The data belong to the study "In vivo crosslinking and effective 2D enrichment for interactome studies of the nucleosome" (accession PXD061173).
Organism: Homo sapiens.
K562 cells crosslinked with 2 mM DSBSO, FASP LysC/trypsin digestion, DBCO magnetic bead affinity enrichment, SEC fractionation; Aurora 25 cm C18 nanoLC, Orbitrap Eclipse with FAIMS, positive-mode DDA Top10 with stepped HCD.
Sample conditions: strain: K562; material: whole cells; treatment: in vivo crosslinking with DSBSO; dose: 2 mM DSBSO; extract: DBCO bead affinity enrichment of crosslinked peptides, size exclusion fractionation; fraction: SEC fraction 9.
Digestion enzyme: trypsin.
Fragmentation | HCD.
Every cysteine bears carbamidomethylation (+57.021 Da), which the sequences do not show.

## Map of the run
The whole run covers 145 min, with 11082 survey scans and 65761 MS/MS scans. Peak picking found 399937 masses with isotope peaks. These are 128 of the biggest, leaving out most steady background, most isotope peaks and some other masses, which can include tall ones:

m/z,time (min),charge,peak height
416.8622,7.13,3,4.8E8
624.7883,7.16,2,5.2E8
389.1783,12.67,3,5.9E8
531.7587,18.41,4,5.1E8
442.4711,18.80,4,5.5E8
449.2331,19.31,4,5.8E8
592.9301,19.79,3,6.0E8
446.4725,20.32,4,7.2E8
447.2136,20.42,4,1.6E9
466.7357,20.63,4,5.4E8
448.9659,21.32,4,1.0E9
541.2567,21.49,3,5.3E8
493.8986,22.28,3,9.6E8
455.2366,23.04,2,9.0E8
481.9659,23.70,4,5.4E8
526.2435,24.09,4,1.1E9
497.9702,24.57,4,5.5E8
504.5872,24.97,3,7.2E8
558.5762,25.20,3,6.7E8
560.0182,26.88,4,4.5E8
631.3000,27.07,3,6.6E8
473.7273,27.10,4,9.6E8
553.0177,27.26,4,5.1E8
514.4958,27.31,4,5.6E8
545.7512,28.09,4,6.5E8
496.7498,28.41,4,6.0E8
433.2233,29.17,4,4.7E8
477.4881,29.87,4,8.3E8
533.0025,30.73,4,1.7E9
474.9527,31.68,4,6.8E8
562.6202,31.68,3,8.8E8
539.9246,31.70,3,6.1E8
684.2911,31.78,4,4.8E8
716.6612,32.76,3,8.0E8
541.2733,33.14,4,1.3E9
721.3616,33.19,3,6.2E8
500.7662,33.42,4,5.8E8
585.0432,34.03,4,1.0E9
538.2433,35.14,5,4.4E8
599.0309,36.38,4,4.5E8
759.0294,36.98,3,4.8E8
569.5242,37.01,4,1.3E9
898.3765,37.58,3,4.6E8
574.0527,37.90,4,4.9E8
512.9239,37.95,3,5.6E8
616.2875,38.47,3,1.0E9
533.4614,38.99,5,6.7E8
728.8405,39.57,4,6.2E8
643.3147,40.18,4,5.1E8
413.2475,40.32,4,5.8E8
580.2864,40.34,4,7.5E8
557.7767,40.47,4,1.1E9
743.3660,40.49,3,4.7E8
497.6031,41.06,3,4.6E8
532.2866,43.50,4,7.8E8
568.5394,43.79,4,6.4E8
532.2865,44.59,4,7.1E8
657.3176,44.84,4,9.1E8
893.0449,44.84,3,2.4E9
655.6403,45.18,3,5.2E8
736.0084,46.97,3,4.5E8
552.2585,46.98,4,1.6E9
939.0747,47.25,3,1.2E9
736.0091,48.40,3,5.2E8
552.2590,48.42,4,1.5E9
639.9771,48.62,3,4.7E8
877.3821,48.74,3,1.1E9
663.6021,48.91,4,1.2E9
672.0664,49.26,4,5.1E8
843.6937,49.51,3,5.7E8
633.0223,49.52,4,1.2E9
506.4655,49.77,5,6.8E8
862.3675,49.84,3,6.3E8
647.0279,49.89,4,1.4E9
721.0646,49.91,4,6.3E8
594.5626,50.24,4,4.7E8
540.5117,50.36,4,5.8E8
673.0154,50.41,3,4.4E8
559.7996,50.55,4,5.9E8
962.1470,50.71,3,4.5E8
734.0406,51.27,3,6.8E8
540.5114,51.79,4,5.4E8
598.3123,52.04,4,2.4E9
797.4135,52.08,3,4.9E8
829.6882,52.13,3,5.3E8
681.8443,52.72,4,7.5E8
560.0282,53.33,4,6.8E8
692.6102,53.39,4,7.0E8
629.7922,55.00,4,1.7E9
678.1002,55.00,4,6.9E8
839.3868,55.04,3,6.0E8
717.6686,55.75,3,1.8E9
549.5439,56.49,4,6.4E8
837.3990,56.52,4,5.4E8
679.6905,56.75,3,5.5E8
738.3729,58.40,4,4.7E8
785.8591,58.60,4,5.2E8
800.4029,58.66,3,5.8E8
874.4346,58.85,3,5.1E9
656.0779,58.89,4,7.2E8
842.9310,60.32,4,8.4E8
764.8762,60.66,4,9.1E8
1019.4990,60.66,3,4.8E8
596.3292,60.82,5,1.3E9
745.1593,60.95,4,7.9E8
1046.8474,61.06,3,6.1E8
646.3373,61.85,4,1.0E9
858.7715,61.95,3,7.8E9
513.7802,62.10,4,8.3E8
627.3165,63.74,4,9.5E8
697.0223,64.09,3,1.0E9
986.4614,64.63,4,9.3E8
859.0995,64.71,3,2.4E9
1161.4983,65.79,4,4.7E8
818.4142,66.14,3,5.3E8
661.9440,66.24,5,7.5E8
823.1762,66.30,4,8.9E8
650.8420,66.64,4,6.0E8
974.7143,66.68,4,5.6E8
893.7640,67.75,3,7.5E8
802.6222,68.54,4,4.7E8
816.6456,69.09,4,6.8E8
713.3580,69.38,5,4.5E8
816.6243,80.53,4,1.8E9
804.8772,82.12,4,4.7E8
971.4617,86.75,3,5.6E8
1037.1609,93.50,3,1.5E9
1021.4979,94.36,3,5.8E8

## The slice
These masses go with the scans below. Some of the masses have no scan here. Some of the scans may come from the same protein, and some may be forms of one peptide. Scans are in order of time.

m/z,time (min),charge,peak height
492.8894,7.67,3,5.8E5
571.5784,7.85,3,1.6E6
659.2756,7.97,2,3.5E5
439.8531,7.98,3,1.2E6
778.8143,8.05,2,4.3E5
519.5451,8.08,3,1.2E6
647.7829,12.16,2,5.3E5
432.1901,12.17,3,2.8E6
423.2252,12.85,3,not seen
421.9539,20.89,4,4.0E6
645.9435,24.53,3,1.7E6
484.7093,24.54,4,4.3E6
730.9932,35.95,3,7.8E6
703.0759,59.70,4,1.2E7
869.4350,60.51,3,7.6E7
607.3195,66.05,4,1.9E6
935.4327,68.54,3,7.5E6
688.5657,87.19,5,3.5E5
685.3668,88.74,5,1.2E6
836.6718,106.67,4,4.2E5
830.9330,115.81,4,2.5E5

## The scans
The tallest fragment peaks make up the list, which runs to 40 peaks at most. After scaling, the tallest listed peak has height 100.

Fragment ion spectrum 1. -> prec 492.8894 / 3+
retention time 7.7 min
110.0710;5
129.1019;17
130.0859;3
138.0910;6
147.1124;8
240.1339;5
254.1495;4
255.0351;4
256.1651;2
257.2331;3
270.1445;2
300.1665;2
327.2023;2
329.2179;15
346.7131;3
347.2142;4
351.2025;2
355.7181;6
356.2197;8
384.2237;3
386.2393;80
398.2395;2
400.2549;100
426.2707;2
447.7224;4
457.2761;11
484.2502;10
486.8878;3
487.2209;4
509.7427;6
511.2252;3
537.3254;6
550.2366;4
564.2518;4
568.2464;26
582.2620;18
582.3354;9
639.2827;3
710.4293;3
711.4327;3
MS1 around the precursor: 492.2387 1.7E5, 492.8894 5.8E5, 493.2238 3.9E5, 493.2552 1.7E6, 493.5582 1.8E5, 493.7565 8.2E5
Fragment assignments: 537.33 y4, 447.72 y8^2+, 486.89 precursor-H2O^3+, 487.22 precursor-NH3^3+, 110.07 immonium H
Proposed sequence: HSDENDGGQPHKR
Reliability: 60%
Competing matches: TPEQGSNGTDGASQK 10%
Different peptides fit this precursor.

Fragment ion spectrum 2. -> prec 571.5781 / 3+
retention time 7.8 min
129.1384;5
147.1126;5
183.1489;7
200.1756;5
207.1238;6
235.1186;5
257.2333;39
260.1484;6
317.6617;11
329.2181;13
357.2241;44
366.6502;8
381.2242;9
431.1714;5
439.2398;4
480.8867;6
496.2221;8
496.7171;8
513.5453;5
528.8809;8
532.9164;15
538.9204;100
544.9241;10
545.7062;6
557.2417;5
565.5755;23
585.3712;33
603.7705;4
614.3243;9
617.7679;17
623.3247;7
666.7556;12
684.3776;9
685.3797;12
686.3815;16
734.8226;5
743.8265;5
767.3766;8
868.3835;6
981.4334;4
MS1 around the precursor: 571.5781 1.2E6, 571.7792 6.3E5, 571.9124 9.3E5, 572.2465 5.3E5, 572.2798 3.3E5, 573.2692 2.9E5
Fragment assignments: 147.11 y1 +K, 381.22 y3 +PH, 623.32 y6 +GGQ, 981.43 y9 +END, 366.65 b5^2+, 431.17 b6^2+ +E, 545.71 b8^2+ +ND, 666.76 b11^2+ +GGQ, 260.15 b4-H3PO4^2+, 317.66 b5-H3PO4^2+, 496.72 b8-H3PO4^2+, 617.77 b11-H3PO4^2+, 734.82 b13-H3PO4^2+, 538.92 precursor-H3PO4^3+, 565.58 precursor-H2O^3+, 207.12 internal PH-CO, 235.12 internal PH
Proposed sequence: RRHS(ph)DENDGGQPHK
Reliability: 80%

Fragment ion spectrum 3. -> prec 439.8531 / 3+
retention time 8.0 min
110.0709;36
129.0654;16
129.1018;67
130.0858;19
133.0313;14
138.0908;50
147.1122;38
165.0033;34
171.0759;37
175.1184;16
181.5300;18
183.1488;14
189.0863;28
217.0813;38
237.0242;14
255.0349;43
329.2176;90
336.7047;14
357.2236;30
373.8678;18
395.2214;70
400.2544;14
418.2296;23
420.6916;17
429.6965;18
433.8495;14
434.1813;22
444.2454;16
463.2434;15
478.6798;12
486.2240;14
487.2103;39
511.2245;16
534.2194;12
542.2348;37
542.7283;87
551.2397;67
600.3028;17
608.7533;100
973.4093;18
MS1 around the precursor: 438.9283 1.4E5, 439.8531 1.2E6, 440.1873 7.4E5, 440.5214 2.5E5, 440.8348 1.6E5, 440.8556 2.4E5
Fragment assignments: 147.11 y1 +K, 463.24 y3 +CR, 600.30 y4 +H, 429.70 y6^2+ +EE, 973.41 y7 +D, 487.21 y7^2+, 551.24 y8^2+ +Q, 608.75 y9^2+ +D, 217.08 b2 +TD, 129.10 y1-H2O, 130.09 y1-NH3, 420.69 y6-H2O^2+, 542.23 y8-H2O^2+, 542.73 y8-NH3^2+, 189.09 a2, 433.85 precursor-H2O^3+, 434.18 precursor-NH3^3+, 110.07 immonium H
Proposed sequence: TDQDEEHCRK
Reliability: 99%

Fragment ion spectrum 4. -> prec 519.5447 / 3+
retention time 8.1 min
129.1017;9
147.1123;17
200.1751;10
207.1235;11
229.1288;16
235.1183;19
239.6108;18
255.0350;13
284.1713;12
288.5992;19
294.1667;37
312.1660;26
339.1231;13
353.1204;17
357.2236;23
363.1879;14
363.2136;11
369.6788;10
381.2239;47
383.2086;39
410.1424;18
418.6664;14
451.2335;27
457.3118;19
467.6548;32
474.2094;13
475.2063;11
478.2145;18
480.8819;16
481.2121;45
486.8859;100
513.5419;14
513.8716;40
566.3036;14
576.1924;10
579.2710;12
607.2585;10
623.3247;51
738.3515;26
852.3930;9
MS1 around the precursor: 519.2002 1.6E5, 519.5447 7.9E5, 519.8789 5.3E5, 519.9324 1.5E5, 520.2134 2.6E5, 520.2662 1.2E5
Fragment assignments: 147.11 y1 +K, 284.17 y2 +H, 381.22 y3 +P, 566.30 y5 +GQ, 623.32 y6 +G, 312.17 y6^2+, 738.35 y7 +D, 369.68 y7^2+, 852.39 y8 +N, 294.17 b2 +RH, 576.19 b4 +S(ph)D, 288.60 b4^2+, 353.12 b5^2+ +E, 410.14 b6^2+ +N, 467.65 b7^2+ +D, 129.10 y1-H2O, 363.21 y3-H2O, 363.19 b3-H3PO4, 478.21 b4-H3PO4, 239.61 b4-H3PO4^2+, 607.26 b5-H3PO4, 418.67 b7-H3PO4^2+, 486.89 precursor-H3PO4^3+, 513.54 precursor-H2O^3+, 513.87 precursor-NH3^3+, 207.12 internal PH-CO, 235.12 internal PH
Proposed sequence: RHS(ph)DENDGGQPHK
Reliability: 99%

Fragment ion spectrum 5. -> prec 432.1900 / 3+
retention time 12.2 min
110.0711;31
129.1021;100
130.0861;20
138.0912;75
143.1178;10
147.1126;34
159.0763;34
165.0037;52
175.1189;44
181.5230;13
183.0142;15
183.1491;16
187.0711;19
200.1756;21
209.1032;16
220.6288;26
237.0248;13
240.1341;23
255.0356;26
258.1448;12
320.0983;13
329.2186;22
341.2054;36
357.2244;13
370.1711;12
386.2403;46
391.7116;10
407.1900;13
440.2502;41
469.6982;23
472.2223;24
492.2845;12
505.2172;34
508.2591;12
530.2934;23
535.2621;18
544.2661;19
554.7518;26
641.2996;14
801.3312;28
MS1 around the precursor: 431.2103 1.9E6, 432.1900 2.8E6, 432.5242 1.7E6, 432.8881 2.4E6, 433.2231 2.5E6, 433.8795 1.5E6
Fragment assignments: 175.12 y1 +R, 641.30 y5, 801.33 y6 +C, 469.70 y7^2+ +H, 505.22 y8^2+ +A, 554.75 y9^2+ +V, 370.17 y9^3+, 187.07 b2 +DA, 159.08 a2, 258.14 a3, 110.07 immonium H
Proposed sequence: DAVAHCHEAER
Reliability: 99%

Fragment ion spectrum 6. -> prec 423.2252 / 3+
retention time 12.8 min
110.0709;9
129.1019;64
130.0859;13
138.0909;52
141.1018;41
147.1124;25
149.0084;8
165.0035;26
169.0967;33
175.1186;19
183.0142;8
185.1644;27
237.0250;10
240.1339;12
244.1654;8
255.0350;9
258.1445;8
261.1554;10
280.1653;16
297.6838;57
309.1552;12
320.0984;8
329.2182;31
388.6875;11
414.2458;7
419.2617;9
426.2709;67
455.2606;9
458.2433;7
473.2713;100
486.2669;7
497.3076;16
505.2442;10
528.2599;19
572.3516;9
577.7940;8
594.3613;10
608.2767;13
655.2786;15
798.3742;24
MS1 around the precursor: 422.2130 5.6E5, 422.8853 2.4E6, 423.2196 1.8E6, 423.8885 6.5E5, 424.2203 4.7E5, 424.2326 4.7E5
Fragment assignments: 147.11 y1 +K, 261.16 y2 +N, 798.37 y7, 528.26 y9^2+ +KE, 577.79 y10^2+ +V, 129.10 y1-H2O, 130.09 y1-NH3, 185.16 a2, 110.07 immonium H
Proposed sequence: IVKEPTSHDNK
Reliability: 99%

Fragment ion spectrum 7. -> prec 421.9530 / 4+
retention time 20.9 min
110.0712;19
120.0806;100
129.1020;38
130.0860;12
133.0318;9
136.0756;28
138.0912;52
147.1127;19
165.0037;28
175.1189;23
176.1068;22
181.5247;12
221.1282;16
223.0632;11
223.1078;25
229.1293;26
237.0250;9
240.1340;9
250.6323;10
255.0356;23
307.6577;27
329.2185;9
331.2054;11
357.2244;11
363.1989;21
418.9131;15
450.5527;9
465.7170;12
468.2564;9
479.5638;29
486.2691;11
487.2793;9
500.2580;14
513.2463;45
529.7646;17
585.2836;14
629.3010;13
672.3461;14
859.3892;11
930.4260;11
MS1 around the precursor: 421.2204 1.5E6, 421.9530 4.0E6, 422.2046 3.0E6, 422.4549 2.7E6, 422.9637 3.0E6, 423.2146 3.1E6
Fragment assignments: 175.12 y1 +R, 363.20 y3 +ST, 500.26 y4 +H, 250.63 y4^2+, 629.30 y5 +E, 859.39 y7 +TE, 930.43 y8 +A, 465.72 y8^2+, 529.76 y9^2+ +K, 450.55 y11^3+ +YQ, 479.56 y12^3+ +S, 513.25 y13^3+ +T, 585.28 y10-NH3^2+, 221.13 a2, 110.07 immonium H, 120.08 immonium F, 136.08 immonium Y
Proposed sequence: FTSYQKATEEHSTR
Reliability: 99%

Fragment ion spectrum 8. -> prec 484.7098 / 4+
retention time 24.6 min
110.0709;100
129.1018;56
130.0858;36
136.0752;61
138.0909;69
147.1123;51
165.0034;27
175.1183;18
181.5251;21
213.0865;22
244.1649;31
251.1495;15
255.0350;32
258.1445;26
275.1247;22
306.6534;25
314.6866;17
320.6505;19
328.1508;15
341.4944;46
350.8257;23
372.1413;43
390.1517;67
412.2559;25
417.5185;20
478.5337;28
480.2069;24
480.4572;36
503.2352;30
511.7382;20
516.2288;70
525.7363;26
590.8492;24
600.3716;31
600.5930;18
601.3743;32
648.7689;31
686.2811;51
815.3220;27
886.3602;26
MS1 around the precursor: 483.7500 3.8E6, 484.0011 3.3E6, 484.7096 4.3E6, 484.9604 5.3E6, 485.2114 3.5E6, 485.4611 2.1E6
Fragment assignments: 147.11 y1 +K, 686.28 y5, 815.32 y6 +E, 886.36 y7 +A, 648.77 y10^2+ +SWH, 478.53 y11^3+ +H, 516.23 y12^3+ +L, 275.12 b2 +HH, 390.15 b3 +D, 503.24 b4 +L, 320.65 b5^2+ +H, 525.74 b8^2+ +SWH, 350.83 b8^3+, 417.52 b10^3+ +AE, 129.10 y1-H2O, 130.09 y1-NH3, 258.14 y2-H2O, 372.14 b3-H2O, 480.21 precursor-H2O^4+, 480.46 precursor-NH3^4+, 251.15 internal LH, 110.07 immonium H, 136.08 immonium Y
Proposed sequence: HHDLHSWHAESCYEK
Reliability: 99%

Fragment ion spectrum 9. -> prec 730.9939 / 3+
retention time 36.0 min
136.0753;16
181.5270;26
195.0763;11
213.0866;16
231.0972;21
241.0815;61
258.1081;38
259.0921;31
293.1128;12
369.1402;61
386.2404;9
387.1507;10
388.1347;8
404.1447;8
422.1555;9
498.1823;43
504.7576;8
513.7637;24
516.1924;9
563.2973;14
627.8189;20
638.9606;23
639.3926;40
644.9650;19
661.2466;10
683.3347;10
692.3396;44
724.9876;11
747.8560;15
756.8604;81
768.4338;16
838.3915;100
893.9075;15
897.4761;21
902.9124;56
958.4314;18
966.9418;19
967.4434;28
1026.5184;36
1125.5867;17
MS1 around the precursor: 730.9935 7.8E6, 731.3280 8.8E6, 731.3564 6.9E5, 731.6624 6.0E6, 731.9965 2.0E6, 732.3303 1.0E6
Fragment assignments: 386.24 y4, 639.39 y6 +PR, 768.43 y7 +E, 897.48 y8 +E, 1026.52 y9 +E, 513.76 y9^2+, 1125.59 y10 +V, 563.30 y10^2+, 627.82 y11^2+ +E, 692.34 y12^2+ +E, 756.86 y13^2+ +E, 838.39 y14^2+ +Y, 902.91 y15^2+ +E, 966.94 y16^2+ +Q, 644.97 y16^3+, 259.09 b2 +EE, 387.15 b3 +Q, 516.19 b4 +E, 504.76 y9-H2O^2+, 683.33 y12-H2O^2+, 747.86 y13-H2O^2+, 893.91 y15-H2O^2+, 958.43 y16-NH3^2+, 241.08 b2-H2O, 369.14 b3-H2O, 498.18 b4-H2O, 661.25 b5-H2O, 231.10 a2, 724.99 precursor-H2O^3+, 258.11 internal EQ, 293.11 internal EY, 388.13 internal EEE, 404.14 internal EYE-H2O, 422.16 internal EYE, 136.08 immonium Y, 967.44 y16^2+ iso1
Proposed sequence: EEQEYEEEVEEEPRPAAK
Reliability: 99%

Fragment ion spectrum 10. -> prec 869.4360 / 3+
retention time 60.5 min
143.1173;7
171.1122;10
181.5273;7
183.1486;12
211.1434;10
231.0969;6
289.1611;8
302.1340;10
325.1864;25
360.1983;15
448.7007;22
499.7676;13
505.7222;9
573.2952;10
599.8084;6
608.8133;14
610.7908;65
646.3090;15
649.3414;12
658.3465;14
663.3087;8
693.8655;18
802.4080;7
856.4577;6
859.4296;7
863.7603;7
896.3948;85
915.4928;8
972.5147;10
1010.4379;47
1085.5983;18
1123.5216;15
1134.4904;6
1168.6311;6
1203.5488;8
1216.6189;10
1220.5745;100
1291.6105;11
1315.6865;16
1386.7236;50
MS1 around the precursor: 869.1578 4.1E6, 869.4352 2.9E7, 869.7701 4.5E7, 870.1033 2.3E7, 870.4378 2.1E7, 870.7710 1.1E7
Fragment assignments: none
Proposed sequence: unassigned

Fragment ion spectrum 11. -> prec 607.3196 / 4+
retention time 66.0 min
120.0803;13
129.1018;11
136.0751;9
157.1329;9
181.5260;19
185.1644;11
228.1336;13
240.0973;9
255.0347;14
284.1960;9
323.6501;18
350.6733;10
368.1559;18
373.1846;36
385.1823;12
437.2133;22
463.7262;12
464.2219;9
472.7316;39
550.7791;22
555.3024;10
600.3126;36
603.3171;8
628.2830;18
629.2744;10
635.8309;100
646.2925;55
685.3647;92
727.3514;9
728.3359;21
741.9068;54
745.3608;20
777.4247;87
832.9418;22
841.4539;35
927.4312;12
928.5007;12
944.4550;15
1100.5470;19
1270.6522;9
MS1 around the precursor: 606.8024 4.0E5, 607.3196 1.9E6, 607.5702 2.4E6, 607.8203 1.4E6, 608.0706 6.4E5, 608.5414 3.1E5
Fragment assignments: 928.50 y8, 1100.55 y10 +GD, 550.78 y10^2+, 600.31 y11^2+ +V, 1270.65 y12 +A, 635.83 y12^2+, 685.36 y13^2+ +V, 741.91 y14^2+ +L, 777.42 y15^2+ +A, 841.45 y16^2+ +Q, 385.18 b3 +QQQ, 646.29 b5 +FN, 745.36 b6 +V, 944.46 b8 +QA, 129.10 y1-H2O, 832.94 y16-NH3^2+, 240.10 b2-NH3, 368.16 b3-NH3, 628.28 b5-H2O, 727.35 b6-H2O, 728.34 b6-NH3, 927.43 b8-NH3, 228.13 internal VQ, 284.20 internal ALV, 120.08 immonium F
Proposed sequence: QQQFNVQALVAVGDHASKQMVK
Reliability: 90%

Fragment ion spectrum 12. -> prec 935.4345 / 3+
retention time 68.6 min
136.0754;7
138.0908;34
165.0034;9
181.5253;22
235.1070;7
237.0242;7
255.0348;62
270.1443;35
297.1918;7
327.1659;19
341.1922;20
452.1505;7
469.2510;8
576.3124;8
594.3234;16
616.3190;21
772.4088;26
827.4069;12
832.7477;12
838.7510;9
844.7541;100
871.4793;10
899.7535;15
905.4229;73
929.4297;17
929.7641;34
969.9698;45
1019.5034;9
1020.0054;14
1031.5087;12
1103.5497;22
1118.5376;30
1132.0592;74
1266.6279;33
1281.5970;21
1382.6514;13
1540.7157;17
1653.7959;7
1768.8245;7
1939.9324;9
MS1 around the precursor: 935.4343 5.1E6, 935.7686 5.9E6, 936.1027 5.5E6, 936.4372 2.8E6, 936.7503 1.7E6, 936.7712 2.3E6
Fragment assignments: 341.19 y3 +HGK, 469.25 y4 +Q, 616.32 y5 +F, 772.41 y7 +GV, 871.48 y8 +V, 1031.51 y9 +C, 1118.54 y10 +S, 1281.60 y11 +Y, 1382.65 y12 +T, 1540.72 y14 +GT, 1653.80 y15 +L, 827.41 y15^2+, 1768.82 y16 +D, 969.97 y18^2+ +GI, 327.17 b7-H3PO4^2+, 136.08 immonium Y
Proposed sequence: MS(ph)ARGPAIGIDLGTTYSCVGVFQHGK at M+2
Reliability: 90%

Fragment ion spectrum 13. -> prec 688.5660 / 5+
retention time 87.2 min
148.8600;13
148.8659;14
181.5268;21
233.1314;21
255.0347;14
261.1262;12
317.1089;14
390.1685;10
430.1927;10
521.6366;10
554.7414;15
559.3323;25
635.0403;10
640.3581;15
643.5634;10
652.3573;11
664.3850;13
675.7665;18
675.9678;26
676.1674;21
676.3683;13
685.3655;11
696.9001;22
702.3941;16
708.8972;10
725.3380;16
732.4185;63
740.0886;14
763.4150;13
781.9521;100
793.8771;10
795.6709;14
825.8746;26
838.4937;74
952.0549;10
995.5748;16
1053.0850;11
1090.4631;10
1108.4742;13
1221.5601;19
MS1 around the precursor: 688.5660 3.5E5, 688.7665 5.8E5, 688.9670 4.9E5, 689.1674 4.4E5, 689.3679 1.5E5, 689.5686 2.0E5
Fragment assignments: 640.36 y11^2+, 696.90 y12^2+ +I, 732.42 y13^2+ +A, 781.95 y14^2+ +V, 521.64 y14^3+, 838.49 y15^2+ +I, 559.33 y15^3+, 952.05 y18^2+ +GGI, 635.04 y18^3+, 995.57 y19^2+ +S, 1053.09 y20^2+ +D, 702.39 y20^3+, 740.09 y21^3+ +L, 261.13 b2 +M(ox)L, 390.17 b3 +E, 1108.47 b9, 554.74 b9^2+, 1221.56 b10 +I, 725.34 b12^2+ +LD, 825.87 b15^2+ +SGG, 1090.46 b9-H2O, 233.13 a2, 675.77 precursor-CH4SO^5+, 317.11 internal DSGG, 675.97 precursor-CH4SO^5+ iso1, 676.17 precursor-CH4SO^5+ iso2, 676.37 precursor-CH4SO^5+ iso3
Proposed sequence: M(ox)LEGPHYYTILDSGGIIVAIEHSSRPINVIK
Reliability: 90%

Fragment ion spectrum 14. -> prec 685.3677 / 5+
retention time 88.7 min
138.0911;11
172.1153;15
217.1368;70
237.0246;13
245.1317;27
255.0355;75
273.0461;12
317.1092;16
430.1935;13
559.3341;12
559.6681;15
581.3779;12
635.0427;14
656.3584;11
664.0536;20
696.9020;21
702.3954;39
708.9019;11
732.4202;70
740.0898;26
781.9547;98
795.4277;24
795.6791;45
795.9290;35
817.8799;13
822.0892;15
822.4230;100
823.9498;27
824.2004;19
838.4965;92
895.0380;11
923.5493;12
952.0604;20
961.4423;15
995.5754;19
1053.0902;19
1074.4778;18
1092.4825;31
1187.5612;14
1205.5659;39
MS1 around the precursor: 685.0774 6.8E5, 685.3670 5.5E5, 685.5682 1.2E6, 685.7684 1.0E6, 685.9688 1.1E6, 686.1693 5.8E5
Against scan 13, the neutral mass is about 15.99 Da lighter. Recurring here: that scan's y15^2+, y15^3+, y18^2+, y18^3+, y19^2+, y20^2+, y20^3+ and y21^3+. Moved by the same mass, divided by the ion's charge: scan 13's b2 to 245.13, b9 to 1092.48, b10 to 1205.57, b15^2+ to 817.88.
Fragment assignments: 696.90 y12^2+, 732.42 y13^2+ +A, 781.95 y14^2+ +V, 838.50 y15^2+ +I, 559.33 y15^3+, 895.04 y16^2+ +I, 923.55 y17^2+ +G, 952.06 y18^2+ +G, 635.04 y18^3+, 995.58 y19^2+ +S, 664.05 y19^3+, 1053.09 y20^2+ +D, 702.40 y20^3+, 740.09 y21^3+ +L, 245.13 b2 +ML, 1092.48 b9, 1205.57 b10 +I, 817.88 b15^2+, 1074.48 b9-H2O, 1187.56 b10-H2O, 217.14 a2, 317.11 internal DSGG, 559.67 y15^3+ iso1
Proposed sequence: MLEGPHYYTILDSGGIIVAIEHSSRPINVIK
Reliability: 90%

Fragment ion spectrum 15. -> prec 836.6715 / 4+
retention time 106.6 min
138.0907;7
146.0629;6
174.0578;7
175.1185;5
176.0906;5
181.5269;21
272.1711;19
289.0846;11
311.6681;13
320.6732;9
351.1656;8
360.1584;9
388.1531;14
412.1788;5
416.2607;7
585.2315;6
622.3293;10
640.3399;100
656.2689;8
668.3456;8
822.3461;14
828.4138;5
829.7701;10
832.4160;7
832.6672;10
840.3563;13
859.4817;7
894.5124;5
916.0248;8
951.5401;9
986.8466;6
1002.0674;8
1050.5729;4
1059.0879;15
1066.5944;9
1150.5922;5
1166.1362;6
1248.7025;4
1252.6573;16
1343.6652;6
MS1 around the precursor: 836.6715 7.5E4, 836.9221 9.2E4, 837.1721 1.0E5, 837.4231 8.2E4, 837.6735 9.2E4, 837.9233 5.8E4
Fragment assignments: 175.12 y1 +R, 416.26 y4 +GLA, 668.35 y6 +HD, 894.51 y8 +LI, 1066.59 y10 +TA, 916.02 y17-NH3^2+
Proposed sequence: AEEGIAAGGVMDVNT(ph)ALQEVLKTALIHDGLAR at M+1
Reliability: 45%
Competing matches: AEEGIAAGGVMDVN(deam)T(ph)ALQEVLKTALIHDGLAR 10%
Deamidation and a 13C precursor both add about 1 Da.

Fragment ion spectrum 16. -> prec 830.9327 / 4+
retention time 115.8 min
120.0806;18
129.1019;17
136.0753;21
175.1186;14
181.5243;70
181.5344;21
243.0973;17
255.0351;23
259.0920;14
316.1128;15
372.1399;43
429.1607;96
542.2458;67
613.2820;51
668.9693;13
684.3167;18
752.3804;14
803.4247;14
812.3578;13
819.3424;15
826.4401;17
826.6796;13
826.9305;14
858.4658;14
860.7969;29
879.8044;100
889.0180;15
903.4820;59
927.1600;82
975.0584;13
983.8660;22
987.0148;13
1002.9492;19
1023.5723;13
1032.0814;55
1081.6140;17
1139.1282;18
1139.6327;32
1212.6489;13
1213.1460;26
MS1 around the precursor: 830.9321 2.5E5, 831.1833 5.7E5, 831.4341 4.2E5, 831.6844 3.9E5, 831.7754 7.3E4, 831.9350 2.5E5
Fragment assignments: 175.12 y1 +R, 889.02 y16^2+, 975.06 y18^2+ +TA, 1032.08 y19^2+ +N, 1081.61 y20^2+ +V, 1139.13 y21^2+ +D, 1212.65 y22^2+ +M(ox), 860.80 y24^3+ +GV, 879.80 y25^3+ +G, 903.48 y26^3+ +A, 927.16 y27^3+ +A, 983.87 y29^3+ +GI, 243.10 b2 +(ac)-AE, 372.14 b3 +E, 429.16 b4 +G, 542.25 b5 +I, 613.28 b6 +A, 684.32 b7 +A, 1023.57 y19-NH3^2+, 826.68 precursor-NH3^4+, 259.09 internal EE, 316.11 internal EEG, 826.93 precursor-NH3^4+ iso1, 1139.63 y21^2+ iso1, 1213.15 y22^2+ iso1
Proposed sequence: (ac)-AEEGIAAGGVM(ox)DVNTALQEVLKTALIHDGLAR
Reliability: 90%

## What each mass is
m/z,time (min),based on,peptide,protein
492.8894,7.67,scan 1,HSDENDGGQPHKR (uncertain),"NCBP1, if the peptide is right"
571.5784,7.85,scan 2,RRHS(ph)DENDGGQPHK (uncertain),"NCBP1, if the peptide is right"
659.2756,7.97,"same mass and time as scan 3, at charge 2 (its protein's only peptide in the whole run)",TDQDEEHCRK,ADRM1 (rests on one peptide)
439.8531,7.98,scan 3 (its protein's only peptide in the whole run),TDQDEEHCRK,ADRM1 (rests on one peptide)
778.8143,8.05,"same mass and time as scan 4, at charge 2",RHS(ph)DENDGGQPHK,NCBP1
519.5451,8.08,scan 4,RHS(ph)DENDGGQPHK,NCBP1
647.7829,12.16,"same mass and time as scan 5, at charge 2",DAVAHCHEAER,RANBP2 (or a close relative)
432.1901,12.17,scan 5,DAVAHCHEAER,RANBP2 (or a close relative)
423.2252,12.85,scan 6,IVKEPTSHDNK,RANBP2
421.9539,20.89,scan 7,FTSYQKATEEHSTR,BCLAF1
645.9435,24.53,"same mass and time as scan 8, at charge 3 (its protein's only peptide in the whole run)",HHDLHSWHAESCYEK,DGCR2 (rests on one peptide)
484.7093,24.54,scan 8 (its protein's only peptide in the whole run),HHDLHSWHAESCYEK,DGCR2 (rests on one peptide)
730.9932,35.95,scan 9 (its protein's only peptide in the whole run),EEQEYEEEVEEEPRPAAK,EPB41L2 (rests on one peptide)
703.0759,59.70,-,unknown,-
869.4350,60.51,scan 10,unknown,-
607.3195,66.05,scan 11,QQQFNVQALVAVGDHASKQMVK,DARS1
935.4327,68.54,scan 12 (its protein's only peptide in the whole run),MS(ph)ARGPAIGIDLGTTYSCVGVFQHGK at M+2,HSPA2 (rests on one peptide)
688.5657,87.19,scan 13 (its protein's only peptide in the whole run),M(ox)LEGPHYYTILDSGGIIVAIEHSSRPINVIK,SORT1 (rests on one peptide)
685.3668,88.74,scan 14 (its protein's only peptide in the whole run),MLEGPHYYTILDSGGIIVAIEHSSRPINVIK,SORT1 (rests on one peptide)
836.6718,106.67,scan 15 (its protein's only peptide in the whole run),AEEGIAAGGVMDVNT(ph)ALQEVLKTALIHDGLAR at M+1 (only a guess),"RPS12, if the peptide is right (rests on one peptide)"
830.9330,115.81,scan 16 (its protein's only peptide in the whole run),(ac)-AEEGIAAGGVM(ox)DVNTALQEVLKTALIHDGLAR,RPS12 (rests on one peptide)

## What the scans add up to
- Scans 5 and 6: 2 peptides of E3 SUMO-protein ligase RanBP2 (RANBP2, P49792). These scans cover residues 183-193 and 1322-1332 of its 3224 residues. 1 of the peptides could also come from a close relative.